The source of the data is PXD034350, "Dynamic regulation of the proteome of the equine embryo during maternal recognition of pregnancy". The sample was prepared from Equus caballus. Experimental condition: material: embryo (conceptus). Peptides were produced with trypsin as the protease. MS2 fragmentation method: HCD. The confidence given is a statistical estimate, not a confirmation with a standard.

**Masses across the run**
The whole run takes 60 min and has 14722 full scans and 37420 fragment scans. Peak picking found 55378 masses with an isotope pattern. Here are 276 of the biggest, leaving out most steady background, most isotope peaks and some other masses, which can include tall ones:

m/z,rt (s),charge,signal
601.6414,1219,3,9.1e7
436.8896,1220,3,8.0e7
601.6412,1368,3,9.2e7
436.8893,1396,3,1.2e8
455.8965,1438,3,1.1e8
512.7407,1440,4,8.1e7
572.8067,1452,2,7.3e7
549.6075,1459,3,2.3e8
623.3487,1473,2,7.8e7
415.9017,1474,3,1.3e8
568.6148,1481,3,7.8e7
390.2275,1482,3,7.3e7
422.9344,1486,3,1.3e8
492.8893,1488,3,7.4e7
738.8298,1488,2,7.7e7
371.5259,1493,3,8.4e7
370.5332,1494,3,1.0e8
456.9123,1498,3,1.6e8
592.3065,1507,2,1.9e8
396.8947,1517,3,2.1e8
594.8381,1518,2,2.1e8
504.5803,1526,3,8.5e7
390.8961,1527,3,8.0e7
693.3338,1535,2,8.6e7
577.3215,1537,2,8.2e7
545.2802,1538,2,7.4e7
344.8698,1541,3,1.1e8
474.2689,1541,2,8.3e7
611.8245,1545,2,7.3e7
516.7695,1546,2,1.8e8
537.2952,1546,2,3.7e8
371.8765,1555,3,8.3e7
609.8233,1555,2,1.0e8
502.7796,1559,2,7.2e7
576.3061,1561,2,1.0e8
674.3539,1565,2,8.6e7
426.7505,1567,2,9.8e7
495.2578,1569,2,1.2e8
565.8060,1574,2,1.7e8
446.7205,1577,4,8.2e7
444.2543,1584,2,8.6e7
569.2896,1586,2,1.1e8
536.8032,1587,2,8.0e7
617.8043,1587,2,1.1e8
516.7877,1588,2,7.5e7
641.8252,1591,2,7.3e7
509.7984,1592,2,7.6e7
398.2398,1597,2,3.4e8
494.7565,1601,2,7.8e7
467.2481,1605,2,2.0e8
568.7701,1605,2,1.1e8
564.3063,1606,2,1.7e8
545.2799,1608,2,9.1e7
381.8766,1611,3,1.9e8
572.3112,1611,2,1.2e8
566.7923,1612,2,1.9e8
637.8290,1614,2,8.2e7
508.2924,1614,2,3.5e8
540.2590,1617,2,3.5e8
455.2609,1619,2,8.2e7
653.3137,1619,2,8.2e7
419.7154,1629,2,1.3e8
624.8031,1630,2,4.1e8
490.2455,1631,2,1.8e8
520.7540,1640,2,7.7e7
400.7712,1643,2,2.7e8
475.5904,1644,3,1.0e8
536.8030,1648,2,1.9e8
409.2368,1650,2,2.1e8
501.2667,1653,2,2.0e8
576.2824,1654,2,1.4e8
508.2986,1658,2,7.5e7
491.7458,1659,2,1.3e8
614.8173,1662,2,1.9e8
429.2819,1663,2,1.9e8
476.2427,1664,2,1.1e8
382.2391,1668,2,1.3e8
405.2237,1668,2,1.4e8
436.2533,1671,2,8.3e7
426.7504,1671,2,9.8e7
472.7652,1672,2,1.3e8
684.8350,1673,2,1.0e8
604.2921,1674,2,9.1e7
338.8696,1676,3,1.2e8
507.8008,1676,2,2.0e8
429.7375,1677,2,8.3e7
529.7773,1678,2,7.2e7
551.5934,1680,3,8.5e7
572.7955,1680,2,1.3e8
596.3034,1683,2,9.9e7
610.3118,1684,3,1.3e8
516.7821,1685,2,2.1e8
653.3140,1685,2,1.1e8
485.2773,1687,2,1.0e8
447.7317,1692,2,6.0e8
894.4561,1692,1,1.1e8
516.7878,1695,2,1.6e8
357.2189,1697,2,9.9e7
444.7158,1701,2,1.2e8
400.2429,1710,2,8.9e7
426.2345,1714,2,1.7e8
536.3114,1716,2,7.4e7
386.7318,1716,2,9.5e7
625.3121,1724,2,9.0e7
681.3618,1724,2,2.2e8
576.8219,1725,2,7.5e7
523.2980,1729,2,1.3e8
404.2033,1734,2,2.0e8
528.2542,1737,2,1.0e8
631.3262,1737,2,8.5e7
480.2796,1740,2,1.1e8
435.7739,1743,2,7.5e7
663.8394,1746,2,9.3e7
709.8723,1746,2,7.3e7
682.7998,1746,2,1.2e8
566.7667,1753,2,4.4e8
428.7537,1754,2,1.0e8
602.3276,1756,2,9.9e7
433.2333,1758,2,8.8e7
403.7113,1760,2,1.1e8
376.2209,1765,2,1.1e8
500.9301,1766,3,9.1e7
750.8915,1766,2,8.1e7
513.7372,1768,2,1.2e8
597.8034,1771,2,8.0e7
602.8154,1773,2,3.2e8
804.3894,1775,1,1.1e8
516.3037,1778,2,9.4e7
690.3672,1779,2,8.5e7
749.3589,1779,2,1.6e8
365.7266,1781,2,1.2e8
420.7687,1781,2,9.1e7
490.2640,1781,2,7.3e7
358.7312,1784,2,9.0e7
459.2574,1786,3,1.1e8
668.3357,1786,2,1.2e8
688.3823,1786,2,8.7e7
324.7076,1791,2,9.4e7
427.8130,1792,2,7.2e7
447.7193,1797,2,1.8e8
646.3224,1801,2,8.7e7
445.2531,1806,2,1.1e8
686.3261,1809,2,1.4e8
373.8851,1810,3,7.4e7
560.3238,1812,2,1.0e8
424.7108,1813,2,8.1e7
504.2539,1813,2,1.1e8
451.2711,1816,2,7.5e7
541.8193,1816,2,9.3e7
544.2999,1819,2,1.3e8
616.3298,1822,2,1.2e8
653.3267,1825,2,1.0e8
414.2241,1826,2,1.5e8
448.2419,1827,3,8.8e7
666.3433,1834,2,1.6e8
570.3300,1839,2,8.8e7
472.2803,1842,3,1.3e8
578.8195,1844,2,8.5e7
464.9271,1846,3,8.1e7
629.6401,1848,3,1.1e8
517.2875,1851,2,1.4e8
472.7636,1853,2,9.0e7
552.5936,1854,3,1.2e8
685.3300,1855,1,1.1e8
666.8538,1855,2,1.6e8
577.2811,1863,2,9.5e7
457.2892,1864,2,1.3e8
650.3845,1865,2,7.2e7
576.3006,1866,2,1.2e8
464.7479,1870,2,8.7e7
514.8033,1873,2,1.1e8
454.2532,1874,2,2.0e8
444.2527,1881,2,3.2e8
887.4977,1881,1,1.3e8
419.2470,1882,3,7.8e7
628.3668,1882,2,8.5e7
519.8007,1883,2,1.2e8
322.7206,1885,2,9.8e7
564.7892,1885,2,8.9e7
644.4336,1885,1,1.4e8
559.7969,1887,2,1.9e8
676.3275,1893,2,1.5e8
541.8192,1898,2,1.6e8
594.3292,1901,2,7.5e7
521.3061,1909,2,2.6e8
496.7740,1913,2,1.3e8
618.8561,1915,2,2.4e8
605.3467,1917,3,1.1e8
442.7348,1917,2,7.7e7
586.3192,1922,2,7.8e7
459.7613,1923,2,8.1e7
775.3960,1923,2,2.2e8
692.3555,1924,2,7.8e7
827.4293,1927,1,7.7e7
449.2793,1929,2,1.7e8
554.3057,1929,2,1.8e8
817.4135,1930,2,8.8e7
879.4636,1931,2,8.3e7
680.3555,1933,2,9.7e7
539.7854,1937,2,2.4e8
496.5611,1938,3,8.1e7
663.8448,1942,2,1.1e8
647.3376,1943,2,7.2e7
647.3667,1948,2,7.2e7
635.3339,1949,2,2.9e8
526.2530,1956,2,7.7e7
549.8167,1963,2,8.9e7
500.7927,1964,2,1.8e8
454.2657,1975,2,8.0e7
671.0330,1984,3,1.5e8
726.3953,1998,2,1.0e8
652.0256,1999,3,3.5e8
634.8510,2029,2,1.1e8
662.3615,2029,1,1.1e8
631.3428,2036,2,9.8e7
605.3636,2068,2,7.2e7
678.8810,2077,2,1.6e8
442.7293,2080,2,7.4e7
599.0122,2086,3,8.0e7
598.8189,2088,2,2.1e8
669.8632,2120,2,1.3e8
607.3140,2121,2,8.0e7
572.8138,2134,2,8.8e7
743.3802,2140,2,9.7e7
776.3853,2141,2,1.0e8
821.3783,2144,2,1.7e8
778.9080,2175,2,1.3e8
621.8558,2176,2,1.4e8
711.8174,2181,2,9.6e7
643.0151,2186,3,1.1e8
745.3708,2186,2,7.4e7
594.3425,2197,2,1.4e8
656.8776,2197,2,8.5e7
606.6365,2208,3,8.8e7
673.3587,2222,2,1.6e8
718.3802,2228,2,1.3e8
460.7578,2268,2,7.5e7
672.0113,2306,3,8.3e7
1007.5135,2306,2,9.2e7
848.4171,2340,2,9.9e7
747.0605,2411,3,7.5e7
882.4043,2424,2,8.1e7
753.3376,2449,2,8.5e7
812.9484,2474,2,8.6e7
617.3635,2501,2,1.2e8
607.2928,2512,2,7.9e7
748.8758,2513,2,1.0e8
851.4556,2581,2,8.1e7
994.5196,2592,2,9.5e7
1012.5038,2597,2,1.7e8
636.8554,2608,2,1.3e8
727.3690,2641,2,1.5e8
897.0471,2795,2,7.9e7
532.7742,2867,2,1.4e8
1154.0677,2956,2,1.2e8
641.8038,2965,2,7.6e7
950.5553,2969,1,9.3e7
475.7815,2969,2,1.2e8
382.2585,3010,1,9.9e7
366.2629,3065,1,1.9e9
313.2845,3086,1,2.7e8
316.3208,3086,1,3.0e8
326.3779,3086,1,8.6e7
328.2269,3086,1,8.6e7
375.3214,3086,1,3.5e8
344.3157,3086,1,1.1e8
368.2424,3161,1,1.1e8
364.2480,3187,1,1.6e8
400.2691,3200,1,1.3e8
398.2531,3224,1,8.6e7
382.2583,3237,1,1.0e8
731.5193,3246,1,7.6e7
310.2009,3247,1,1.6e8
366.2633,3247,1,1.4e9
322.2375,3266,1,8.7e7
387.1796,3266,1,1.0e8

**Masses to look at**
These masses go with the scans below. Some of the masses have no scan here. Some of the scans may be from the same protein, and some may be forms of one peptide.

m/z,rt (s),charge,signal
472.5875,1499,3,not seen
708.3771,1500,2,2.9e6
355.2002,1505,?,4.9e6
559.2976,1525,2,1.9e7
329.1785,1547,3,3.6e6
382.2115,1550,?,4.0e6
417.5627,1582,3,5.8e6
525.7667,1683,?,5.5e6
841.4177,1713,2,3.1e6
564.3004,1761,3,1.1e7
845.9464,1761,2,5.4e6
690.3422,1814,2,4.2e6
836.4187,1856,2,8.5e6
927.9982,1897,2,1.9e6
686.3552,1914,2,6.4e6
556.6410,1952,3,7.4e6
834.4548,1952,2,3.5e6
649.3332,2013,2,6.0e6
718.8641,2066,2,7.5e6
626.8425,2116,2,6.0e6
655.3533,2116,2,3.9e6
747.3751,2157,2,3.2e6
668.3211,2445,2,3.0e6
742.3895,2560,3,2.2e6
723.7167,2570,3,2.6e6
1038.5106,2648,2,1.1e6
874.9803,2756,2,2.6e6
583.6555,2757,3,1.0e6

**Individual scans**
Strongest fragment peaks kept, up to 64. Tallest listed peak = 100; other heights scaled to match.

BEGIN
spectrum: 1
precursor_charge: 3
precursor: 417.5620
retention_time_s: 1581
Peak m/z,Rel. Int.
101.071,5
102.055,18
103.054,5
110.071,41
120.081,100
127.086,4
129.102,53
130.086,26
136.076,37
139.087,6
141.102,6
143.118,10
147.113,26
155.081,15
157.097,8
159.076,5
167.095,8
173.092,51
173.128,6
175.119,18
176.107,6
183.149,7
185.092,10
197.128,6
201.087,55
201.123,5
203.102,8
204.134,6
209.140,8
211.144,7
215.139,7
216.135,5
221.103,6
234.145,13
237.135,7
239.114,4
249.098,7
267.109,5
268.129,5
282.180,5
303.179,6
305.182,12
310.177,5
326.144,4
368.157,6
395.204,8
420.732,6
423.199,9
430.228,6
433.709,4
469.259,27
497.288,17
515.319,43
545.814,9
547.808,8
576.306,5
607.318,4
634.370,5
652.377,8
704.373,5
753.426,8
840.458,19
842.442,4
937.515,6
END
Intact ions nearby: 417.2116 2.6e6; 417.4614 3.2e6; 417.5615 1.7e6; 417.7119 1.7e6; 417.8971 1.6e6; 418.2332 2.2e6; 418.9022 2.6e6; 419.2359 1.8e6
Leading candidate: AELPSTHPLASK
Confidence in the match: almost certain, 99%
Source protein: Uridine 5'-monophosphate synthase (UMPS, A0A9L0R509)
Fragment matches:
mz,ion
102.055,imm. E
110.071,imm. H
129.102,y1-18
130.086,y1-17
147.113,y1
157.097,internal PS-28
159.076,internal AS
173.092,a2
183.149,internal LP-28
185.092,internal PS
201.087,b2
201.123,y4-17(2+)
211.144,internal LP
216.135,y2-18
221.103,internal TH-18
234.145,y2
239.114,internal TH
282.180,internal PLA
305.182,y3
326.144,internal STH
420.732,y8(2+)
423.199,internal PSTH
469.259,y9(2+)
515.319,y5
634.370,y6-18
652.377,y6
753.426,y7
840.458,y8
937.515,y9

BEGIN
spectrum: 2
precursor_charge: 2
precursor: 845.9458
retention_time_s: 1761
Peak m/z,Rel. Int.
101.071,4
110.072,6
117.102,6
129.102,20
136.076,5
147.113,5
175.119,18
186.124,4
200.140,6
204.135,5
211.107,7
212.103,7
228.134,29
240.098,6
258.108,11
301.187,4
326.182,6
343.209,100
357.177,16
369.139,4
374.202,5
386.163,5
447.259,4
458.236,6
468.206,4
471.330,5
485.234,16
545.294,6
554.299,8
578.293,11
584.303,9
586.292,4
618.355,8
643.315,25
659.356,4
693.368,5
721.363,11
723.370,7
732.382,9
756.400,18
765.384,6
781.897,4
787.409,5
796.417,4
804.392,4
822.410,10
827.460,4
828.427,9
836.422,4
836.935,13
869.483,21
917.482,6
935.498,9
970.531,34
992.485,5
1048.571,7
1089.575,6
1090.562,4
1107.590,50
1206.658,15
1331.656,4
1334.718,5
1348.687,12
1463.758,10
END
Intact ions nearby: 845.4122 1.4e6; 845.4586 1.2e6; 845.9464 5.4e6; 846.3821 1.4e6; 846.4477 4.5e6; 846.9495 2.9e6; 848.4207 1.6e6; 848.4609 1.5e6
Leading candidate: VQEQVHTLLGQDPAR
Confidence in the match: almost certain, 99%
Source protein: Cytoskeleton associated protein 4 (CKAP4, F6VUR4)
Fragment matches:
mz,ion
101.071,imm. Q
110.072,imm. H
175.119,y1
200.140,a2
211.107,b2-17
228.134,b2
240.098,internal QE-18
258.108,internal QE
326.182,y3-17
343.209,y3
357.177,b3
458.236,y4
468.206,b4-17
485.234,b4
545.294,y10-18(2+)
554.299,y10(2+)
584.303,b5
586.292,y5
643.315,y6
693.368,a6
721.363,b6
723.370,b13(2+)
732.382,y13(2+)
756.400,y7
787.409,y14-18(2+)
796.417,y14(2+)
804.392,b7-18
822.410,b7
836.935,p-18(2+)
869.483,y8
917.482,b8-18
935.498,b8
970.531,y9
1048.571,b9
1089.575,y10-18
1090.562,y10-17
1107.590,y10
1206.658,y11
1331.656,b12-17
1334.718,y12
1348.687,b12
1463.758,y13

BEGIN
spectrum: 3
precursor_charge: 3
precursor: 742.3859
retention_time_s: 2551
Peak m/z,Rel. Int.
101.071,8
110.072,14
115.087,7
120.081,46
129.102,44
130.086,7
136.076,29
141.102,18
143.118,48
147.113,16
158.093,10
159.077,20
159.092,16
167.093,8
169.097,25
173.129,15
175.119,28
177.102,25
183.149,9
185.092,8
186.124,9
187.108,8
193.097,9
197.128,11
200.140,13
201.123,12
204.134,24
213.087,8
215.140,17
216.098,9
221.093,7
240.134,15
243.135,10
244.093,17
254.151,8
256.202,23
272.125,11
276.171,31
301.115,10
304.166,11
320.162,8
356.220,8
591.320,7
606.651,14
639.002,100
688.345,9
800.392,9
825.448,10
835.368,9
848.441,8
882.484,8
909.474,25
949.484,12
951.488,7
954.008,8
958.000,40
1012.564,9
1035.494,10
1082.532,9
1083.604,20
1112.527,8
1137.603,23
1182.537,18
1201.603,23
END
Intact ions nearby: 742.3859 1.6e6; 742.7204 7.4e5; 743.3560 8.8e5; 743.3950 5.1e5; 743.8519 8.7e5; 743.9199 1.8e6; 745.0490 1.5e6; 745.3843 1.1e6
Leading candidate: AAPAPPQDFLD[Carbamidomethyl]RLSSLDNLK
Confidence in the match: less likely, 10%
Also possible: AAPAPPQDFLDRLSSLD[Carbamidomethyl]NLK (less likely, 10%); AAPAPPQD[Carbamidomethyl]FLDRLSSLDNLK (less likely, 10%)
The fragments leave the site open.
Source protein: Cytoskeleton associated protein 4 (CKAP4, F6VUR4), if the peptide is right
Fragment matches for the leading candidate:
mz,ion
101.071,imm. Q
115.087,a2
120.081,imm. F
129.102,y1-18
130.086,y1-17
147.113,y1
240.134,b3
909.474,y15(2+)
949.484,y16-17(2+)
958.000,y16(2+)

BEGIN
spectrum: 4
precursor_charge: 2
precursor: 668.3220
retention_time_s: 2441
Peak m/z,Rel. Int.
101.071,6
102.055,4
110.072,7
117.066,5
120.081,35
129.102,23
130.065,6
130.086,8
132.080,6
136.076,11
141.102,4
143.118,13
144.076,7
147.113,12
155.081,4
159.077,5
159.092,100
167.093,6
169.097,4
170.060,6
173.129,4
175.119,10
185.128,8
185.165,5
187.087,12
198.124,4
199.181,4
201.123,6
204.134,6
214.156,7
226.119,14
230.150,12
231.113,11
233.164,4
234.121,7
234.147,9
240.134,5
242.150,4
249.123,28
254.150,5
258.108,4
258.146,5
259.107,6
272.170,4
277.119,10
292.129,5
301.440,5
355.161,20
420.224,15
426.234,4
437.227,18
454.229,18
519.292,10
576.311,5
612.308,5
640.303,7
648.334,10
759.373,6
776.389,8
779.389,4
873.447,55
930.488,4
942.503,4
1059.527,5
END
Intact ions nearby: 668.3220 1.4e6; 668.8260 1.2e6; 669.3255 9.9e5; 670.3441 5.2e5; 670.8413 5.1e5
Leading candidate: EFWPQEVWSK
Confidence in the match: almost certain, 99%
Source protein: Squalene synthase (FDFT1, F6T8T2)
Fragment matches:
mz,ion
101.071,imm. Q
102.055,a1
120.081,imm. F
129.102,y1-18
130.086,y1-17
147.113,y1
159.092,imm. W
198.124,internal PQ-28
226.119,internal PQ
234.147,y2
249.123,a2
258.108,internal QE
259.107,b2-18
277.119,b2
355.161,internal PQE
420.224,y3
437.227,y7(2+)
454.229,internal PQEV
519.292,y4
648.334,y5
759.373,y6-17
776.389,y6
873.447,y7
1059.527,y8

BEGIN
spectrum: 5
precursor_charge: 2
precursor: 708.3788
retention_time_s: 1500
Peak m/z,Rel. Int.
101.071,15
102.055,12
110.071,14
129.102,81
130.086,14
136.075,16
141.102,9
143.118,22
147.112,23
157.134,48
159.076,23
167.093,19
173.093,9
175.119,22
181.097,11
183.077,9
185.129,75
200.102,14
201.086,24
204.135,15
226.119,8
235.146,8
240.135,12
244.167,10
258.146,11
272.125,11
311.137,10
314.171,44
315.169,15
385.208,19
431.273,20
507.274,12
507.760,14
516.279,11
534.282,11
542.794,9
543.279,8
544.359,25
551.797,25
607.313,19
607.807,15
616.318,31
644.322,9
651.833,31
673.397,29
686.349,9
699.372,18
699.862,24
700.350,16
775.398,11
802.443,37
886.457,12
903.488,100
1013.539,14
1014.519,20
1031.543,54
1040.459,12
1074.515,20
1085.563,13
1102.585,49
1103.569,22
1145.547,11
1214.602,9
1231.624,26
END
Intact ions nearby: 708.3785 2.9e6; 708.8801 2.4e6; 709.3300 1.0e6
Leading candidate: LAEAQTEELRQK
Confidence in the match: almost certain, 99%
Source protein: Diablo IAP-binding mitochondrial protein (DIABLO, F7D7B2)
Fragment matches:
mz,ion
101.071,imm. Q
102.055,imm. E
129.102,y1-18
130.086,y1-17
147.112,y1
157.134,a2
173.093,internal AE-28
183.077,internal AE-18
185.129,b2
200.102,internal AQ
201.086,internal AE
258.146,y2-17
272.125,internal AEA
314.171,b3
385.208,b4
431.273,y3
507.274,y8-18(2+)
507.760,y8-17(2+)
516.279,y8(2+)
542.794,y9-18(2+)
543.279,y9-17(2+)
544.359,y4
551.797,y9(2+)
607.313,y10-18(2+)
607.807,y10-17(2+)
616.318,y10(2+)
651.833,y11(2+)
673.397,y5
699.372,p-18(2+)
699.862,p-17(2+)
802.443,y6
886.457,y7-17
903.488,y7
1013.539,y8-18
1014.519,y8-17
1031.543,y8
1085.563,y9-17
1102.585,y9
1214.602,y10-17
1231.624,y10

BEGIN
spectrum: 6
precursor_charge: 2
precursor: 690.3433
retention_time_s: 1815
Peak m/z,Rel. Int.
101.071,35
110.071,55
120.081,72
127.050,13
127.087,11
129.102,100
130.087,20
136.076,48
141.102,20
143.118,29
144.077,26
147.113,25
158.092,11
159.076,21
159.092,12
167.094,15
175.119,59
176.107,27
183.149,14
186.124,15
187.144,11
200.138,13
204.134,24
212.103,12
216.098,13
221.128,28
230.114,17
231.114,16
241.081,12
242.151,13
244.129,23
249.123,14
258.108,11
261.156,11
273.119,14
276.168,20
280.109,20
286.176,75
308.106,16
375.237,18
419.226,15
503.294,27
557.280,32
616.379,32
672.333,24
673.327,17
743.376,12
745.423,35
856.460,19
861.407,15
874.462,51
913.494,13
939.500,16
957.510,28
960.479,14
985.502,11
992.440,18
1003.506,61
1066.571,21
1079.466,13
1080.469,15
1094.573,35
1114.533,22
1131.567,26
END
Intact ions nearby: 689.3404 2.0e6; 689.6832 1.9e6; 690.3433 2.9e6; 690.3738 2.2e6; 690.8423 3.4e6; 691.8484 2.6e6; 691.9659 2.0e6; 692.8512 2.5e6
Leading candidate: FTQEEELQVTR
Confidence in the match: almost certain, 99%
Source protein: Proline dehydrogenase (PRODH, A0A9L0RYH2)
Fragment matches:
mz,ion
101.071,imm. Q
120.081,imm. F
158.092,y1-17
175.119,y1
221.128,a2
231.114,b2-18
249.123,b2
276.168,y2
375.237,y3
503.294,y4
557.280,y9-18(2+)
616.379,y5
745.423,y6
856.460,y7-18
874.462,y7
985.502,y8-18
1003.506,y8
1114.533,y9-17
1131.567,y9

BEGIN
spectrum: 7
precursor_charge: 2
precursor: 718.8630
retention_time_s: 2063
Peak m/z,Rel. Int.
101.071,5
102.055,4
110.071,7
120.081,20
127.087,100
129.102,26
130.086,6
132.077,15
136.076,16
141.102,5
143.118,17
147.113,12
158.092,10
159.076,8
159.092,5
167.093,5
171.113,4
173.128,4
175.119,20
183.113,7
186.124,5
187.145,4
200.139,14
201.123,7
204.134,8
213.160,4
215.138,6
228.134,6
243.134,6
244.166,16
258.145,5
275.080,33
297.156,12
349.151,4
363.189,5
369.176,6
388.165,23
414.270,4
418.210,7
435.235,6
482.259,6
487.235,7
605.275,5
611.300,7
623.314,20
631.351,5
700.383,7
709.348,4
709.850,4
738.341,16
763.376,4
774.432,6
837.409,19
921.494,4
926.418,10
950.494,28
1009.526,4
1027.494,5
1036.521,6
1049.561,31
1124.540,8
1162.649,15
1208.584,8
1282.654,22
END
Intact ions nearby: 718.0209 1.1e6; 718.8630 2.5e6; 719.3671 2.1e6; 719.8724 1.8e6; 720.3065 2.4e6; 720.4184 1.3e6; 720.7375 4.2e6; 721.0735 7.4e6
Leading candidate: NC[Carbamidomethyl]IVLVDSTPYR
Confidence in the match: almost certain, 99%
Source protein: 40S ribosomal protein S8 (RPS8, F7DW15)
Fragment matches:
mz,ion
136.076,imm. Y
158.092,y1-17
175.119,y1
275.080,b2
388.165,b3
418.210,y3-17
435.235,y3
487.235,b4
623.314,y5
738.341,y6
837.409,y7
950.494,y8
1049.561,y9
1162.649,y10

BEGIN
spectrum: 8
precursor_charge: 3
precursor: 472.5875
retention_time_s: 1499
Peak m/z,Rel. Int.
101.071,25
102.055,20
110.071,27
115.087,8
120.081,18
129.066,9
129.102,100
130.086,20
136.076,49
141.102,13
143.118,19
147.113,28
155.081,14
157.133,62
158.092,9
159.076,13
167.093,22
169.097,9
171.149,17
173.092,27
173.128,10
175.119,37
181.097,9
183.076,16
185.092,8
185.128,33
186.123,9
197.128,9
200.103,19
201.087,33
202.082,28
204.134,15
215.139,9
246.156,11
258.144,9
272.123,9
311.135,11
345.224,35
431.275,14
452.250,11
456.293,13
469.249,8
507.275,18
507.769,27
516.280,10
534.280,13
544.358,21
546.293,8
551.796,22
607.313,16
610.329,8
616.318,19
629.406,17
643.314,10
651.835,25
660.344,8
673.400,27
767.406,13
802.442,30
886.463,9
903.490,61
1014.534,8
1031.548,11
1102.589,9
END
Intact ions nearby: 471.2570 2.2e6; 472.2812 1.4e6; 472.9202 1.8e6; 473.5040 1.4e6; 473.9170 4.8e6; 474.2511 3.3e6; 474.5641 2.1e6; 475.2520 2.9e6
Same neutral mass as scan 5, at another charge and at about the same time. Recurring here: scan 5's y6, y7, y8, y8(2+), y9, y9(2+), y10(2+) and y11(2+).
Leading candidate: LAEAQTEELRQK
Confidence in the match: almost certain, 99%
Source protein: Diablo IAP-binding mitochondrial protein (DIABLO, F7D7B2)
Fragment matches:
mz,ion
101.071,imm. Q
102.055,imm. E
129.102,y1-18
130.086,y1-17
147.113,y1
157.133,a2
185.128,b2
258.144,y2-17
272.123,internal AEA
431.275,y3
452.250,y7(2+)
507.275,y8-18(2+)
507.769,y8-17(2+)
516.280,y8(2+)
544.358,y4
551.796,y9(2+)
607.313,y10-18(2+)
616.318,y10(2+)
651.835,y11(2+)
673.400,y5
802.442,y6
886.463,y7-17
903.490,y7
1031.548,y8
1102.589,y9

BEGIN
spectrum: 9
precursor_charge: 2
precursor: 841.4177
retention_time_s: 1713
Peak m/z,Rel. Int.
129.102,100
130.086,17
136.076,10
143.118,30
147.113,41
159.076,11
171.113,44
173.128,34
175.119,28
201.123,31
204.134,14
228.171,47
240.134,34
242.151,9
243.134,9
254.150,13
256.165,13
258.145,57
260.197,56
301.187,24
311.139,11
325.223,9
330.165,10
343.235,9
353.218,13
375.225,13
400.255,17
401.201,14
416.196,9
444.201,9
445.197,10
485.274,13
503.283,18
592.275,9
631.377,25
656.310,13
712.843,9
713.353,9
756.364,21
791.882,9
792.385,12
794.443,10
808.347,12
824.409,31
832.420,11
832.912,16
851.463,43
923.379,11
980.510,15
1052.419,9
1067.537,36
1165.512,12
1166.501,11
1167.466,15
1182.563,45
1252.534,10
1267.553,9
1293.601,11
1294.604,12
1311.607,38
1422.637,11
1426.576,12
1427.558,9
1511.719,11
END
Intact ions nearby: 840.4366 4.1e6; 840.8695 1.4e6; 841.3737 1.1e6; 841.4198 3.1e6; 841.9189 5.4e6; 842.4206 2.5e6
Leading candidate: VASLEDSEGYKQDLK
Confidence in the match: almost certain, 99%
Source protein: Cytoskeleton associated protein 4 (CKAP4, F6VUR4)
Fragment matches:
mz,ion
129.102,y1-18
130.086,y1-17
136.076,imm. Y
143.118,a2
147.113,y1
159.076,internal AS
171.113,b2
173.128,internal SL-28
201.123,internal SL
240.134,b3-18
243.134,internal LE
258.145,b3
260.197,y2
330.165,internal SLE
353.218,b4-18
375.225,y3
401.201,internal ASLE
485.274,y4-18
503.283,y4
631.377,y5
656.310,y11(2+)
712.843,y12(2+)
756.364,y13(2+)
791.882,y14(2+)
792.385,y14(2+) M+1
794.443,y6
832.420,p-18(2+)
832.912,p-17(2+)
851.463,y7
980.510,y8
1067.537,y9
1182.563,y10
1293.601,y11-18
1294.604,y11-18 M+1
1311.607,y11
1422.637,b13
1511.719,y13

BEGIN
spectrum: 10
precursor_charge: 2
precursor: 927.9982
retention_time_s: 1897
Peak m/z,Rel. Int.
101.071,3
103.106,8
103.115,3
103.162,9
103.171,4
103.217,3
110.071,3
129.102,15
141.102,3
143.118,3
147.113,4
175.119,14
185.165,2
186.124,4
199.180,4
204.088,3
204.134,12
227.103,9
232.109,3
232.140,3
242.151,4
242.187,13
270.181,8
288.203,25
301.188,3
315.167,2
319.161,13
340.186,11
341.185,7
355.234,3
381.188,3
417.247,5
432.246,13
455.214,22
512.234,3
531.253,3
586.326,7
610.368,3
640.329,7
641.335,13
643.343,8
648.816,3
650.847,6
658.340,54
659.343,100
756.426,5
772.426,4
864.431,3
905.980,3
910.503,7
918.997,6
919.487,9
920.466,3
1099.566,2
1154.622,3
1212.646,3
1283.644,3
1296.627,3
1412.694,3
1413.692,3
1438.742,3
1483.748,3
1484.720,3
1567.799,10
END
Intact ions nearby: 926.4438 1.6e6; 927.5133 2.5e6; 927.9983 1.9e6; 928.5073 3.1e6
Leading candidate: ILQAEESTARLPEEIR
Confidence in the match: almost certain, 99%
Source protein: Cytoskeleton associated protein 4 (CKAP4, F6VUR4)
Fragment matches:
mz,ion
101.071,imm. Q
175.119,y1
199.180,a2
288.203,y2
340.186,internal LPE
355.234,b3
417.247,y3
586.326,y10(2+)
643.343,y5
650.847,y11(2+)
756.426,y6
918.997,p-18(2+)
919.487,p-17(2+)
1099.566,b10
1154.622,y10-17
1412.694,y12-17
1413.692,y12-17 M+1
1438.742,b13
1483.748,y13-17
1567.799,b14

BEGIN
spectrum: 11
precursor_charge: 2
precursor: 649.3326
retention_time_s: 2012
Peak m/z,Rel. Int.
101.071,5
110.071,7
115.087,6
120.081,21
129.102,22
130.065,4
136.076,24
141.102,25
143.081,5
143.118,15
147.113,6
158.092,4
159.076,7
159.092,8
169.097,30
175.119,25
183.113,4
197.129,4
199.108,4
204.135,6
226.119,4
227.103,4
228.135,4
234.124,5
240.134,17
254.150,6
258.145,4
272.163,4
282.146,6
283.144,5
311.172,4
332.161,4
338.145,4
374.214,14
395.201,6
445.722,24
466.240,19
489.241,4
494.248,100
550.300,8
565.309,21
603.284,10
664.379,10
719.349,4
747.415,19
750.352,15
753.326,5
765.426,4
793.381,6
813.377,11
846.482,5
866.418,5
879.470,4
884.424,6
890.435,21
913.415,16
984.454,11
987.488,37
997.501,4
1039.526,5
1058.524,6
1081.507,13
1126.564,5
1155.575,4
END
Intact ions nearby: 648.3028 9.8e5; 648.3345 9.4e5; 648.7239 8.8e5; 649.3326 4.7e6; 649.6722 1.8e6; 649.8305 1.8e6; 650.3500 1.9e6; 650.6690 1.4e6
Leading candidate: AAPAPPQDFLDR
Confidence in the match: almost certain, 99%
Source protein: Cytoskeleton associated protein 4 (CKAP4, F6VUR4)
Fragment matches:
mz,ion
101.071,imm. Q
115.087,a2
120.081,imm. F
143.081,b2
158.092,y1-17
175.119,y1
240.134,b3
311.172,b4
445.722,y7(2+)
494.248,y8(2+)
550.300,y4
793.381,y6
890.435,y7
987.488,y8
1058.524,y9
1155.575,y10

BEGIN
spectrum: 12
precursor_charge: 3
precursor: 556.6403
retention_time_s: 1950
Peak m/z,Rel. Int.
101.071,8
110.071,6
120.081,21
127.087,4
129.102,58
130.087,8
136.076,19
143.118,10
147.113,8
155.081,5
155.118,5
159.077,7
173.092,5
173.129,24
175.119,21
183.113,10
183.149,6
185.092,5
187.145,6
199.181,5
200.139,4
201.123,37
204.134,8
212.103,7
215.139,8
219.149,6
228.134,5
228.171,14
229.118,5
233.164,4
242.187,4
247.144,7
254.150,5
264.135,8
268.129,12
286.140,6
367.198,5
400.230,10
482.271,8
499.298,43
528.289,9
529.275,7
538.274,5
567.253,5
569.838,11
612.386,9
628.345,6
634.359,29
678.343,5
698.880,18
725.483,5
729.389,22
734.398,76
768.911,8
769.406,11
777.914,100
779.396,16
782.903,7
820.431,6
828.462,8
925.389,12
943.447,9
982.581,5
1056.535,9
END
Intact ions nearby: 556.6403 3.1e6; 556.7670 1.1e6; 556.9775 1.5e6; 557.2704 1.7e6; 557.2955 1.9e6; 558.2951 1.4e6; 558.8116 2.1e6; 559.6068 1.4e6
Leading candidate: LSAEEREQLLPNLR
Confidence in the match: almost certain, 99%
Source protein: Pterin-4-alpha-carbinolamine dehydratase (PCBD1, A0A9L0SNJ1)
Fragment matches:
mz,ion
101.071,imm. Q
159.077,internal SA
173.129,a2
175.119,y1
183.113,b2-18
200.139,internal NL-28
201.123,b2
212.103,internal PN
228.134,internal NL
254.150,b3-18
482.271,y4-17
499.298,y4
569.838,y9(2+)
612.386,y5
634.359,y10(2+)
698.880,y11(2+)
734.398,y12(2+)
768.911,y13-18(2+)
769.406,y13-17(2+)
777.914,y13(2+)
943.447,b8
1056.535,b9

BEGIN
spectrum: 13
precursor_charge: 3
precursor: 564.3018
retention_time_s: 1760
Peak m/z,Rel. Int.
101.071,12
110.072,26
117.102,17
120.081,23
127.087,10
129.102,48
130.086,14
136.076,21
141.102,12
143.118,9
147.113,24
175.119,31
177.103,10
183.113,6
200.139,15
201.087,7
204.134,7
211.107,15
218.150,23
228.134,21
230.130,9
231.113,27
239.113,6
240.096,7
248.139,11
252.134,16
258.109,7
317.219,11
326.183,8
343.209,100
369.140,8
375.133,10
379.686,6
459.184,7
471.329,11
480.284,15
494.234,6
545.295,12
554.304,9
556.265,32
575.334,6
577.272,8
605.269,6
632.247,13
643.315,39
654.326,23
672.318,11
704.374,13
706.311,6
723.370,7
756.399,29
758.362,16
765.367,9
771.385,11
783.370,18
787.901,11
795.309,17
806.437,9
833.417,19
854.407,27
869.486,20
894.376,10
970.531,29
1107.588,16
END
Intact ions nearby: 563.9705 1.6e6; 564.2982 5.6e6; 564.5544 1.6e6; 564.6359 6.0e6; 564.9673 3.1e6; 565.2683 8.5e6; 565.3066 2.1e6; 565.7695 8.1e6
Same neutral mass as scan 2, at another charge and at about the same time. The peaks in common include scan 2's y1, y3, y6, y7, y8, y9, y10 and y10(2+).
Leading candidate: VQEQVHTLLGQDPAR
Confidence in the match: almost certain, 99%
Source protein: Cytoskeleton associated protein 4 (CKAP4, F6VUR4)
Fragment matches:
mz,ion
101.071,imm. Q
110.072,imm. H
175.119,y1
200.139,a2
211.107,b2-17
228.134,b2
326.183,y3-17
343.209,y3
494.234,internal EQVH
545.295,y10-18(2+)
554.304,y10(2+)
643.315,y6
723.370,b13(2+)
756.399,y7
787.901,y14-17(2+)
869.486,y8
970.531,y9
1107.588,y10

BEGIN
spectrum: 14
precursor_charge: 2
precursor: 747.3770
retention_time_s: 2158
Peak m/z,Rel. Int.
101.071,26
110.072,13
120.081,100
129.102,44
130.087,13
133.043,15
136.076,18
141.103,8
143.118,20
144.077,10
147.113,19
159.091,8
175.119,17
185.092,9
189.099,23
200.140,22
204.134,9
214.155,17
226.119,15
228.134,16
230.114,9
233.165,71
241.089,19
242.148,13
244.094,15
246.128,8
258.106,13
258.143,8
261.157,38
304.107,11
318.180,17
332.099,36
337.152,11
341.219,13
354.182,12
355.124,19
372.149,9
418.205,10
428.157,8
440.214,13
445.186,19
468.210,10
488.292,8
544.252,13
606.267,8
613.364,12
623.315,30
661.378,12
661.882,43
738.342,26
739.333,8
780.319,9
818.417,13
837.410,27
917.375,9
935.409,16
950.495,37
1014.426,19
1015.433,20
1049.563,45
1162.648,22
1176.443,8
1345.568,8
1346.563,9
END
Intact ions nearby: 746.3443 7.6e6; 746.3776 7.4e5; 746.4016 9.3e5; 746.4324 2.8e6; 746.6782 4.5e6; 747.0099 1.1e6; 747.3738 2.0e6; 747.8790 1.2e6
Against scan 7, this peptide measures about 57.03 Da heavier. Shared peaks include that scan's y1, y5, y6, y7, y8, y9 and y10. Shifted by that mass: that scan's b2 to 332.099, b3 to 445.186, b4 to 544.252.
Leading candidate: [Carbamidomethyl]-NC[Carbamidomethyl]IVLVDSTPYR
Confidence in the match: highly likely, 90%
Source protein: 40S ribosomal protein S8 (RPS8, F7DW15)
Fragment matches:
mz,ion
133.043,imm. C(cam)
136.076,imm. Y
144.077,a1
175.119,y1
304.107,a2
332.099,b2
418.205,y3-17
428.157,b3-17
445.186,b3
544.252,b4
623.315,y5
738.342,y6
837.410,y7
950.495,y8
1049.563,y9
1162.648,y10

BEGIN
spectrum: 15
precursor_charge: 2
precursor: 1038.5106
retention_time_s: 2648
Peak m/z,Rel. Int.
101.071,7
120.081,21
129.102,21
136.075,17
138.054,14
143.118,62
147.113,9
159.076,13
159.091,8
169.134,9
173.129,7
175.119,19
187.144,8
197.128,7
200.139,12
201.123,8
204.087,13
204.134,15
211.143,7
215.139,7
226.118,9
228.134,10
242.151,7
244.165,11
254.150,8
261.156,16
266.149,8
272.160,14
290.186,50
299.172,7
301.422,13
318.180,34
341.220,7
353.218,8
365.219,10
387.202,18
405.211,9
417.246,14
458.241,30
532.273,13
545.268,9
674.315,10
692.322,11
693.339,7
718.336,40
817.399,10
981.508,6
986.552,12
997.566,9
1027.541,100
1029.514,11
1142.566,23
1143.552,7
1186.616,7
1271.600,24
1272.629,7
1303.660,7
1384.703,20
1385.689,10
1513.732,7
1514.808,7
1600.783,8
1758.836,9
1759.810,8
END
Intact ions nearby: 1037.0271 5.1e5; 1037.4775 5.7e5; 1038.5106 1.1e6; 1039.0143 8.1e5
Leading candidate: [Carbamidomethyl]-LFSASELEDPLVGEDLER
Confidence in the match: more likely than not, 65%
Source protein: Squalene synthase (FDFT1, F6T8T2), if the peptide is right
Fragment matches:
mz,ion
120.081,imm. F
143.118,a1
159.076,internal SA
175.119,y1
211.143,internal PL
290.186,a2
318.180,b2
387.202,b3-18
405.211,b3
417.246,y3
458.241,b4-18
532.273,y4
545.268,b5-18
674.315,b6-18
692.322,b6
718.336,y6
817.399,y7
1027.541,y9
1029.514,p-18(2+)
1142.566,y10
1271.600,y11
1384.703,y12
1513.732,y13
1600.783,y14
1758.836,y16

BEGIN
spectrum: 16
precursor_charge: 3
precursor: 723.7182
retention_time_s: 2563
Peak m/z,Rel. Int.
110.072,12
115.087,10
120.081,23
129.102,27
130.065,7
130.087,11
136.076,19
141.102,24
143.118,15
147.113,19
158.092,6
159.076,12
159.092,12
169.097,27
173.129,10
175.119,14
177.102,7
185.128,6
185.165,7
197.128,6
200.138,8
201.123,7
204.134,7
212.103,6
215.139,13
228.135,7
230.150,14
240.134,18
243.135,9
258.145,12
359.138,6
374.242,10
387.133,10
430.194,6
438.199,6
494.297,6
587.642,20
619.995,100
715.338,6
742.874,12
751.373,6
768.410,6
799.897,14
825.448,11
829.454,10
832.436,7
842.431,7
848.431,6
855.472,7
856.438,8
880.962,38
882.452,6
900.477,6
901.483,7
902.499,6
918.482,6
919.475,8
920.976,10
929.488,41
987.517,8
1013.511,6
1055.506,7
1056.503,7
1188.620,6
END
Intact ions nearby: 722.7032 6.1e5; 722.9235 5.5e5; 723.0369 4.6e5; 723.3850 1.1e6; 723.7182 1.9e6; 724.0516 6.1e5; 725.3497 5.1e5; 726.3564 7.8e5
Leading candidate: AAPAPPQDFLDRLSSLDNLK as its M+1 isotope
Confidence in the match: highly likely, 90%
Source protein: Cytoskeleton associated protein 4 (CKAP4, F6VUR4)
Fragment matches:
mz,ion
115.087,a2
120.081,imm. F
129.102,y1-18
130.087,y1-17
147.113,y1
240.134,b3
374.242,y3
430.194,internal SLDN
438.199,internal PPQD
768.410,y13(2+)
832.436,y14(2+)
880.962,y15(2+)
920.976,y16-17(2+)
929.488,y16(2+)

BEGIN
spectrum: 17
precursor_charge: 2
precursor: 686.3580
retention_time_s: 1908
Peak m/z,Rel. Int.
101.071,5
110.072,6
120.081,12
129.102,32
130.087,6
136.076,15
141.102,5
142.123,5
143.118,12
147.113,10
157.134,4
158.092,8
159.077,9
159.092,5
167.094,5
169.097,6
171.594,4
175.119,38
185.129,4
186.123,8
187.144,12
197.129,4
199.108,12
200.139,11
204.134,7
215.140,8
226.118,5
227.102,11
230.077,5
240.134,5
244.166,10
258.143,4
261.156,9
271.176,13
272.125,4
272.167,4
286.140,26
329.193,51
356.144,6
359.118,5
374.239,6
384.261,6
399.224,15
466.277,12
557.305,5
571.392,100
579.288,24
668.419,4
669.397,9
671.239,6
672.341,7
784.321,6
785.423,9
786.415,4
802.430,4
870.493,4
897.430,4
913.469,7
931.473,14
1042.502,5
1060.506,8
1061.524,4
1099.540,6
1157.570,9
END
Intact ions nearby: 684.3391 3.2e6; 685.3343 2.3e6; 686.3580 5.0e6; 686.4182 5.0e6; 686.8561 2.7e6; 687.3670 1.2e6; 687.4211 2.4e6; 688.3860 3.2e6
Leading candidate: LTPEEE[Carbamidomethyl]EILNK
Confidence in the match: less likely, 20%
Also possible: LTPEEEE[Carbamidomethyl]ILNK (less likely, 20%)
The fragments leave the site open.
Source protein: 40S ribosomal protein S8 (RPS8, F7DW15), if the peptide is right
Fragment matches for the leading candidate:
mz,ion
129.102,y1-18
130.087,y1-17
147.113,y1
187.144,a2
197.129,b2-18
215.140,b2
261.156,y2
374.239,y3
579.288,y9(2+)
802.430,y6
913.469,y7-18
931.473,y7
1042.502,y8-18
1060.506,y8
1157.570,y9

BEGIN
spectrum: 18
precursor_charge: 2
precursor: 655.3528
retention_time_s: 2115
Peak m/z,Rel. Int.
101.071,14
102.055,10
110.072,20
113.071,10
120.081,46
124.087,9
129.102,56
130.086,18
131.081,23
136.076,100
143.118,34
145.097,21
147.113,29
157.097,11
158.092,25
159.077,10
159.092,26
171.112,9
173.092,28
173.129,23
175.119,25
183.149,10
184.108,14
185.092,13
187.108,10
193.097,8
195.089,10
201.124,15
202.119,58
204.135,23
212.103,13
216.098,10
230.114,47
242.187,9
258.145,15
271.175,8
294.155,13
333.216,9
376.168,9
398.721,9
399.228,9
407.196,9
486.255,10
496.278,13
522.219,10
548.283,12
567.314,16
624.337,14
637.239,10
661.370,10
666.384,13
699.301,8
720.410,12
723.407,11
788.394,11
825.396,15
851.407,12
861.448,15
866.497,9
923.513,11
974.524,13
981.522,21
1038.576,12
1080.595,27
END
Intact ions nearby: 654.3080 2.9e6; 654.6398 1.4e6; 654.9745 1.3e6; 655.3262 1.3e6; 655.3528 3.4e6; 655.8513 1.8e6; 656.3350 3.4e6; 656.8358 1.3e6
Leading candidate: [Carbamidomethyl]-TAVDSLVAYSVK
Confidence in the match: more likely than not, 80%
Source protein: Cytoskeleton associated protein 4 (CKAP4, F6VUR4), if the peptide is right
Fragment matches:
mz,ion
129.102,y1-18
130.086,y1-17
131.081,a1
136.076,imm. Y
147.113,y1
159.077,b1
202.119,a2
212.103,b2-18
230.114,b2
333.216,y3
496.278,y4
567.314,y5
666.384,y6
866.497,y8
981.522,y9
1080.595,y10

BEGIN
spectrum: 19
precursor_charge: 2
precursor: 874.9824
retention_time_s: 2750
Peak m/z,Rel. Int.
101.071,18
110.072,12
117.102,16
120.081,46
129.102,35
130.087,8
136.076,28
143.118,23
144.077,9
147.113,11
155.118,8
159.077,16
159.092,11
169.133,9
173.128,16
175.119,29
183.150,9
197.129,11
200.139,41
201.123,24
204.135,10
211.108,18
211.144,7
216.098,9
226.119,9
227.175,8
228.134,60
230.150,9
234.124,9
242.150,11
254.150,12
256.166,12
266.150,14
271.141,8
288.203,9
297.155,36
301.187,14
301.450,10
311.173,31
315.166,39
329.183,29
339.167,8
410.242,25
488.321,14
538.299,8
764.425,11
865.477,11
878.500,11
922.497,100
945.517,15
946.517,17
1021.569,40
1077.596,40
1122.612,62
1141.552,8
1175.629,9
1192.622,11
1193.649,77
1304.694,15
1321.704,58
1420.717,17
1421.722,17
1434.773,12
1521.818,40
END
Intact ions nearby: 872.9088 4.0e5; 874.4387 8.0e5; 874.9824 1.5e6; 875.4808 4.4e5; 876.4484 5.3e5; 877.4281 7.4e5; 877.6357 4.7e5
Leading candidate: VQSLQATVGTFESILR
Confidence in the match: almost certain, 99%
Source protein: Cytoskeleton associated protein 4 (CKAP4, F6VUR4)
Fragment matches:
mz,ion
101.071,imm. Q
120.081,imm. F
159.077,internal GT
173.128,internal SL-28
175.119,y1
200.139,a2
201.123,internal SL
211.108,b2-17
216.098,internal QS
227.175,internal IL
228.134,b2
242.150,internal LQ
288.203,y2
297.155,b3-18
311.173,internal QSL-18
315.166,b3
329.183,internal QSL
410.242,b4-18
488.321,y4
538.299,b5-18
764.425,y6
865.477,y7
922.497,y8
1021.569,y9
1122.612,y10
1175.629,y11-18
1193.649,y11
1304.694,y12-17
1321.704,y12
1521.818,y14

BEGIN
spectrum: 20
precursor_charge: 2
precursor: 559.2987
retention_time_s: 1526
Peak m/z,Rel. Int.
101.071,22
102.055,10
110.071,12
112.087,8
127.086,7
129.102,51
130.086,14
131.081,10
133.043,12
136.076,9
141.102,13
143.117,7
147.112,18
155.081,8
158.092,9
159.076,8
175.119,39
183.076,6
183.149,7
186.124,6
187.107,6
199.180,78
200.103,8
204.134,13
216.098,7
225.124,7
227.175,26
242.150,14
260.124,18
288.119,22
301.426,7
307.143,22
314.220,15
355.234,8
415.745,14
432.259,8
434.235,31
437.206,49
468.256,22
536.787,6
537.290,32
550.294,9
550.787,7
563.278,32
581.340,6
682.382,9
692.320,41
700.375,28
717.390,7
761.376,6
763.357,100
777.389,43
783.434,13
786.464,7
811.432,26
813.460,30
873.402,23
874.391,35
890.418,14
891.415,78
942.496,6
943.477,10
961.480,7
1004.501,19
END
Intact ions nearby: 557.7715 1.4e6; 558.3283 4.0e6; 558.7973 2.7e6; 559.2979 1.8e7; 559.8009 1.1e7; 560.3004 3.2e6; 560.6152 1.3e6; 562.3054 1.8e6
Leading candidate: ILQAEESTAR
Confidence in the match: highly likely, 90%
Source protein: Cytoskeleton associated protein 4 (CKAP4, F6VUR4)
Fragment matches:
mz,ion
101.071,imm. Q
102.055,imm. E
112.087,imm. R-17
158.092,y1-17
175.119,y1
199.180,a2
200.103,internal QA
227.175,b2
242.150,internal LQ
260.124,internal STA
355.234,b3
434.235,y4
437.206,y8-18(2+)
550.294,p-18(2+)
550.787,p-17(2+)
563.278,y5
692.320,y6
763.357,y7
873.402,y8-18
874.391,y8-17
891.415,y8
943.477,b9
1004.501,y9

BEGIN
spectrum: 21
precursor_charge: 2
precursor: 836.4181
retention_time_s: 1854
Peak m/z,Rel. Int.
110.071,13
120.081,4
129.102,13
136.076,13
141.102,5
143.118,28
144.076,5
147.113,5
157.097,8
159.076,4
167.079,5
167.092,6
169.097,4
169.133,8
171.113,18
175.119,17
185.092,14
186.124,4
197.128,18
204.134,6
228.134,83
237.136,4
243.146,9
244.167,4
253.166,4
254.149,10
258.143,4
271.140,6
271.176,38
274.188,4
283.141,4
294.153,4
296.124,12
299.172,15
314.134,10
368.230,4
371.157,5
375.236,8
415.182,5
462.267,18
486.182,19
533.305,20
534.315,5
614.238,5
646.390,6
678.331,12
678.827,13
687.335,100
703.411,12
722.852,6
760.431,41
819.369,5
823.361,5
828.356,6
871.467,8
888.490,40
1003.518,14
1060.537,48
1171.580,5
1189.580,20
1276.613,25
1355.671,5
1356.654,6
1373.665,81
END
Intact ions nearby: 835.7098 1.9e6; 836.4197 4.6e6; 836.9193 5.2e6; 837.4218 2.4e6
Leading candidate: GLGAPSEGDQGGLASTVR
Confidence in the match: almost certain, 99%
Source protein: Cytoskeleton associated protein 4 (CKAP4, F6VUR4)
Fragment matches:
mz,ion
141.102,internal AP-28
143.118,a2
157.097,internal PS-28
159.076,internal AS
169.097,internal AP
171.113,b2
175.119,y1
185.092,internal PS
228.134,b3
271.176,a4
274.188,y2
296.124,internal PSE-18
299.172,b4
314.134,internal PSE
371.157,internal PSEG
375.236,y3
462.267,y4
486.182,internal PSEGD
533.305,y5
614.238,internal PSEGDQ
646.390,y6
678.331,y14-18(2+)
678.827,y14-17(2+)
687.335,y14(2+)
703.411,y7
722.852,y15(2+)
760.431,y8
871.467,y9-17
888.490,y9
1003.518,y10
1060.537,y11
1171.580,y12-18
1189.580,y12
1276.613,y13
1373.665,y14

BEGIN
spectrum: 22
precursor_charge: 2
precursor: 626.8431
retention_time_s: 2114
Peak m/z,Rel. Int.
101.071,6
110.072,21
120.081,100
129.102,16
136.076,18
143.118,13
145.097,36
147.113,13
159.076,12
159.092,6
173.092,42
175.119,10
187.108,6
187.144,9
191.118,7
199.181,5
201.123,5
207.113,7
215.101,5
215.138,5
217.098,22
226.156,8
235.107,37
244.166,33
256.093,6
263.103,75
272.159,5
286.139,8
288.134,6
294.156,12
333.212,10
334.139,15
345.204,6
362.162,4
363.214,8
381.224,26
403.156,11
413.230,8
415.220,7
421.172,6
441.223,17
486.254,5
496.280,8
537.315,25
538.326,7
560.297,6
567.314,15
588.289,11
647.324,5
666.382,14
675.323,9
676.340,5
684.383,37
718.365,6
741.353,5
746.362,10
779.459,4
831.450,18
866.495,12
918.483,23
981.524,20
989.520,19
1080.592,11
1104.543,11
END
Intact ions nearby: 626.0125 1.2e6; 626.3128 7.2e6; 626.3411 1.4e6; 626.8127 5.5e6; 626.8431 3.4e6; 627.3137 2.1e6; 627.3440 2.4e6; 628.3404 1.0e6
Leading candidate: TAVDSLVAYSVK
Confidence in the match: almost certain, 99%
Source protein: Cytoskeleton associated protein 4 (CKAP4, F6VUR4)
Fragment matches:
mz,ion
129.102,y1-18
136.076,imm. Y
145.097,a2
147.113,y1
173.092,b2
244.166,a3
272.159,b3
286.139,internal AVD
333.212,y3
415.220,internal VDSL
496.280,y4
567.314,y5
666.382,y6
779.459,y7
866.495,y8
981.524,y9
1080.592,y10
Looks chimeric with: FDASFFGVHPK, charge 2, m/z 626.31; its peaks: b2 263.103, b3 334.139, y3 381.224, b4 421.172, y5 537.315, y6 684.383, y7 831.450, y8 918.483, y9 989.520, y10 1104.543

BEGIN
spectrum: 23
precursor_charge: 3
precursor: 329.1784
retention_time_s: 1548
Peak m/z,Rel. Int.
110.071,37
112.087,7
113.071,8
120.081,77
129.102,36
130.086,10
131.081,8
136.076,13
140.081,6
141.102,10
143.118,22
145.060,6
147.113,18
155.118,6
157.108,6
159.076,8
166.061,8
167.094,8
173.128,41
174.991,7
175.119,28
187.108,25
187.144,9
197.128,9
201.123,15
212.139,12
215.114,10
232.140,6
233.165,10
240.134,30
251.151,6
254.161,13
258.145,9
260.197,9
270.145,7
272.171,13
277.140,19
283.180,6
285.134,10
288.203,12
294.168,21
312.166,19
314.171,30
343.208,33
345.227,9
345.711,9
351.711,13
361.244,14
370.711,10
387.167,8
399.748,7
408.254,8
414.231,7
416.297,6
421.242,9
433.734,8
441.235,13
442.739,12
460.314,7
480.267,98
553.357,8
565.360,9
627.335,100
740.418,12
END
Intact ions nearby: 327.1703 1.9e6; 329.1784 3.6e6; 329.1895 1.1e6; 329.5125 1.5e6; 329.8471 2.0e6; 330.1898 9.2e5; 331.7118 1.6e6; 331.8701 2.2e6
Leading candidate: TGSLFHRPA
Confidence in the match: almost certain, 99%
Source protein: Proline dehydrogenase (PRODH, A0A9L0RYH2)
Fragment matches:
mz,ion
110.071,imm. H
112.087,imm. R-17
120.081,imm. F
131.081,a2
145.060,internal GS
159.076,b2
173.128,internal SL-28
187.108,y2
201.123,internal SL
240.134,internal GSL-18
254.161,internal RP
258.145,internal GSL
285.134,internal FH
294.168,internal HR
314.171,y5(2+)
343.208,y3
370.711,y6(2+)
414.231,y7(2+)
433.734,y8-18(2+)
441.235,internal FHR
442.739,y8(2+)
480.267,y4
627.335,y5
740.418,y6

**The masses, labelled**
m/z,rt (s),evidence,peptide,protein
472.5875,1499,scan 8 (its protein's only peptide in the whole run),LAEAQTEELRQK,DIABLO (rests on one peptide)
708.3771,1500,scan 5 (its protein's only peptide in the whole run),LAEAQTEELRQK,DIABLO (rests on one peptide)
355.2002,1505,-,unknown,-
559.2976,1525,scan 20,ILQAEESTAR,CKAP4
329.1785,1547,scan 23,TGSLFHRPA,PRODH
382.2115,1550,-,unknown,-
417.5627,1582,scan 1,AELPSTHPLASK,UMPS
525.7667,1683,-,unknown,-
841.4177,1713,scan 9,VASLEDSEGYKQDLK,CKAP4
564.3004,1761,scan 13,VQEQVHTLLGQDPAR,CKAP4
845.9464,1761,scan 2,VQEQVHTLLGQDPAR,CKAP4
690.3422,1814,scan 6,FTQEEELQVTR,PRODH
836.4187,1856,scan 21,GLGAPSEGDQGGLASTVR,CKAP4
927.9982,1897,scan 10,ILQAEESTARLPEEIR,CKAP4
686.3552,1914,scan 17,LTPEEE[Carbamidomethyl]EILNK (only a guess),"RPS8, if the peptide is right"
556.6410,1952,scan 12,LSAEEREQLLPNLR,PCBD1
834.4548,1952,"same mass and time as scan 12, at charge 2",LSAEEREQLLPNLR,PCBD1
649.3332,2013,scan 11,AAPAPPQDFLDR,CKAP4
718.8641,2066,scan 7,NC[Carbamidomethyl]IVLVDSTPYR,RPS8
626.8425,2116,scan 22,TAVDSLVAYSVK,CKAP4
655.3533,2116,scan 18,[Carbamidomethyl]-TAVDSLVAYSVK (uncertain),"CKAP4, if the peptide is right"
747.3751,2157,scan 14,[Carbamidomethyl]-NC[Carbamidomethyl]IVLVDSTPYR,RPS8
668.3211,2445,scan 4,EFWPQEVWSK,FDFT1
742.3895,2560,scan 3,AAPAPPQDFLD[Carbamidomethyl]RLSSLDNLK (only a guess),"CKAP4, if the peptide is right"
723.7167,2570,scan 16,AAPAPPQDFLDRLSSLDNLK as its M+1 isotope,CKAP4
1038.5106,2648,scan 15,[Carbamidomethyl]-LFSASELEDPLVGEDLER (uncertain),"FDFT1, if the peptide is right"
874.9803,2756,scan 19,VQSLQATVGTFESILR,CKAP4
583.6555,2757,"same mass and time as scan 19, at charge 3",VQSLQATVGTFESILR,CKAP4

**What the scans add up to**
- Scans 2, 9, 10, 11, 13, 16, 19, 20, 21 and 22: 9 peptides of Cytoskeleton associated protein 4 (CKAP4, F6VUR4). These scans cover residues 145-160, 256-270, 339-354, 440-457, 490-524 and 539-550 of its 586 residues. Scans 3 and 18 may belong here too.
- Scans 6 and 23: 2 peptides of Proline dehydrogenase (PRODH, A0A9L0RYH2). These scans cover residues 347-357 and 591-599 of its 599 residues.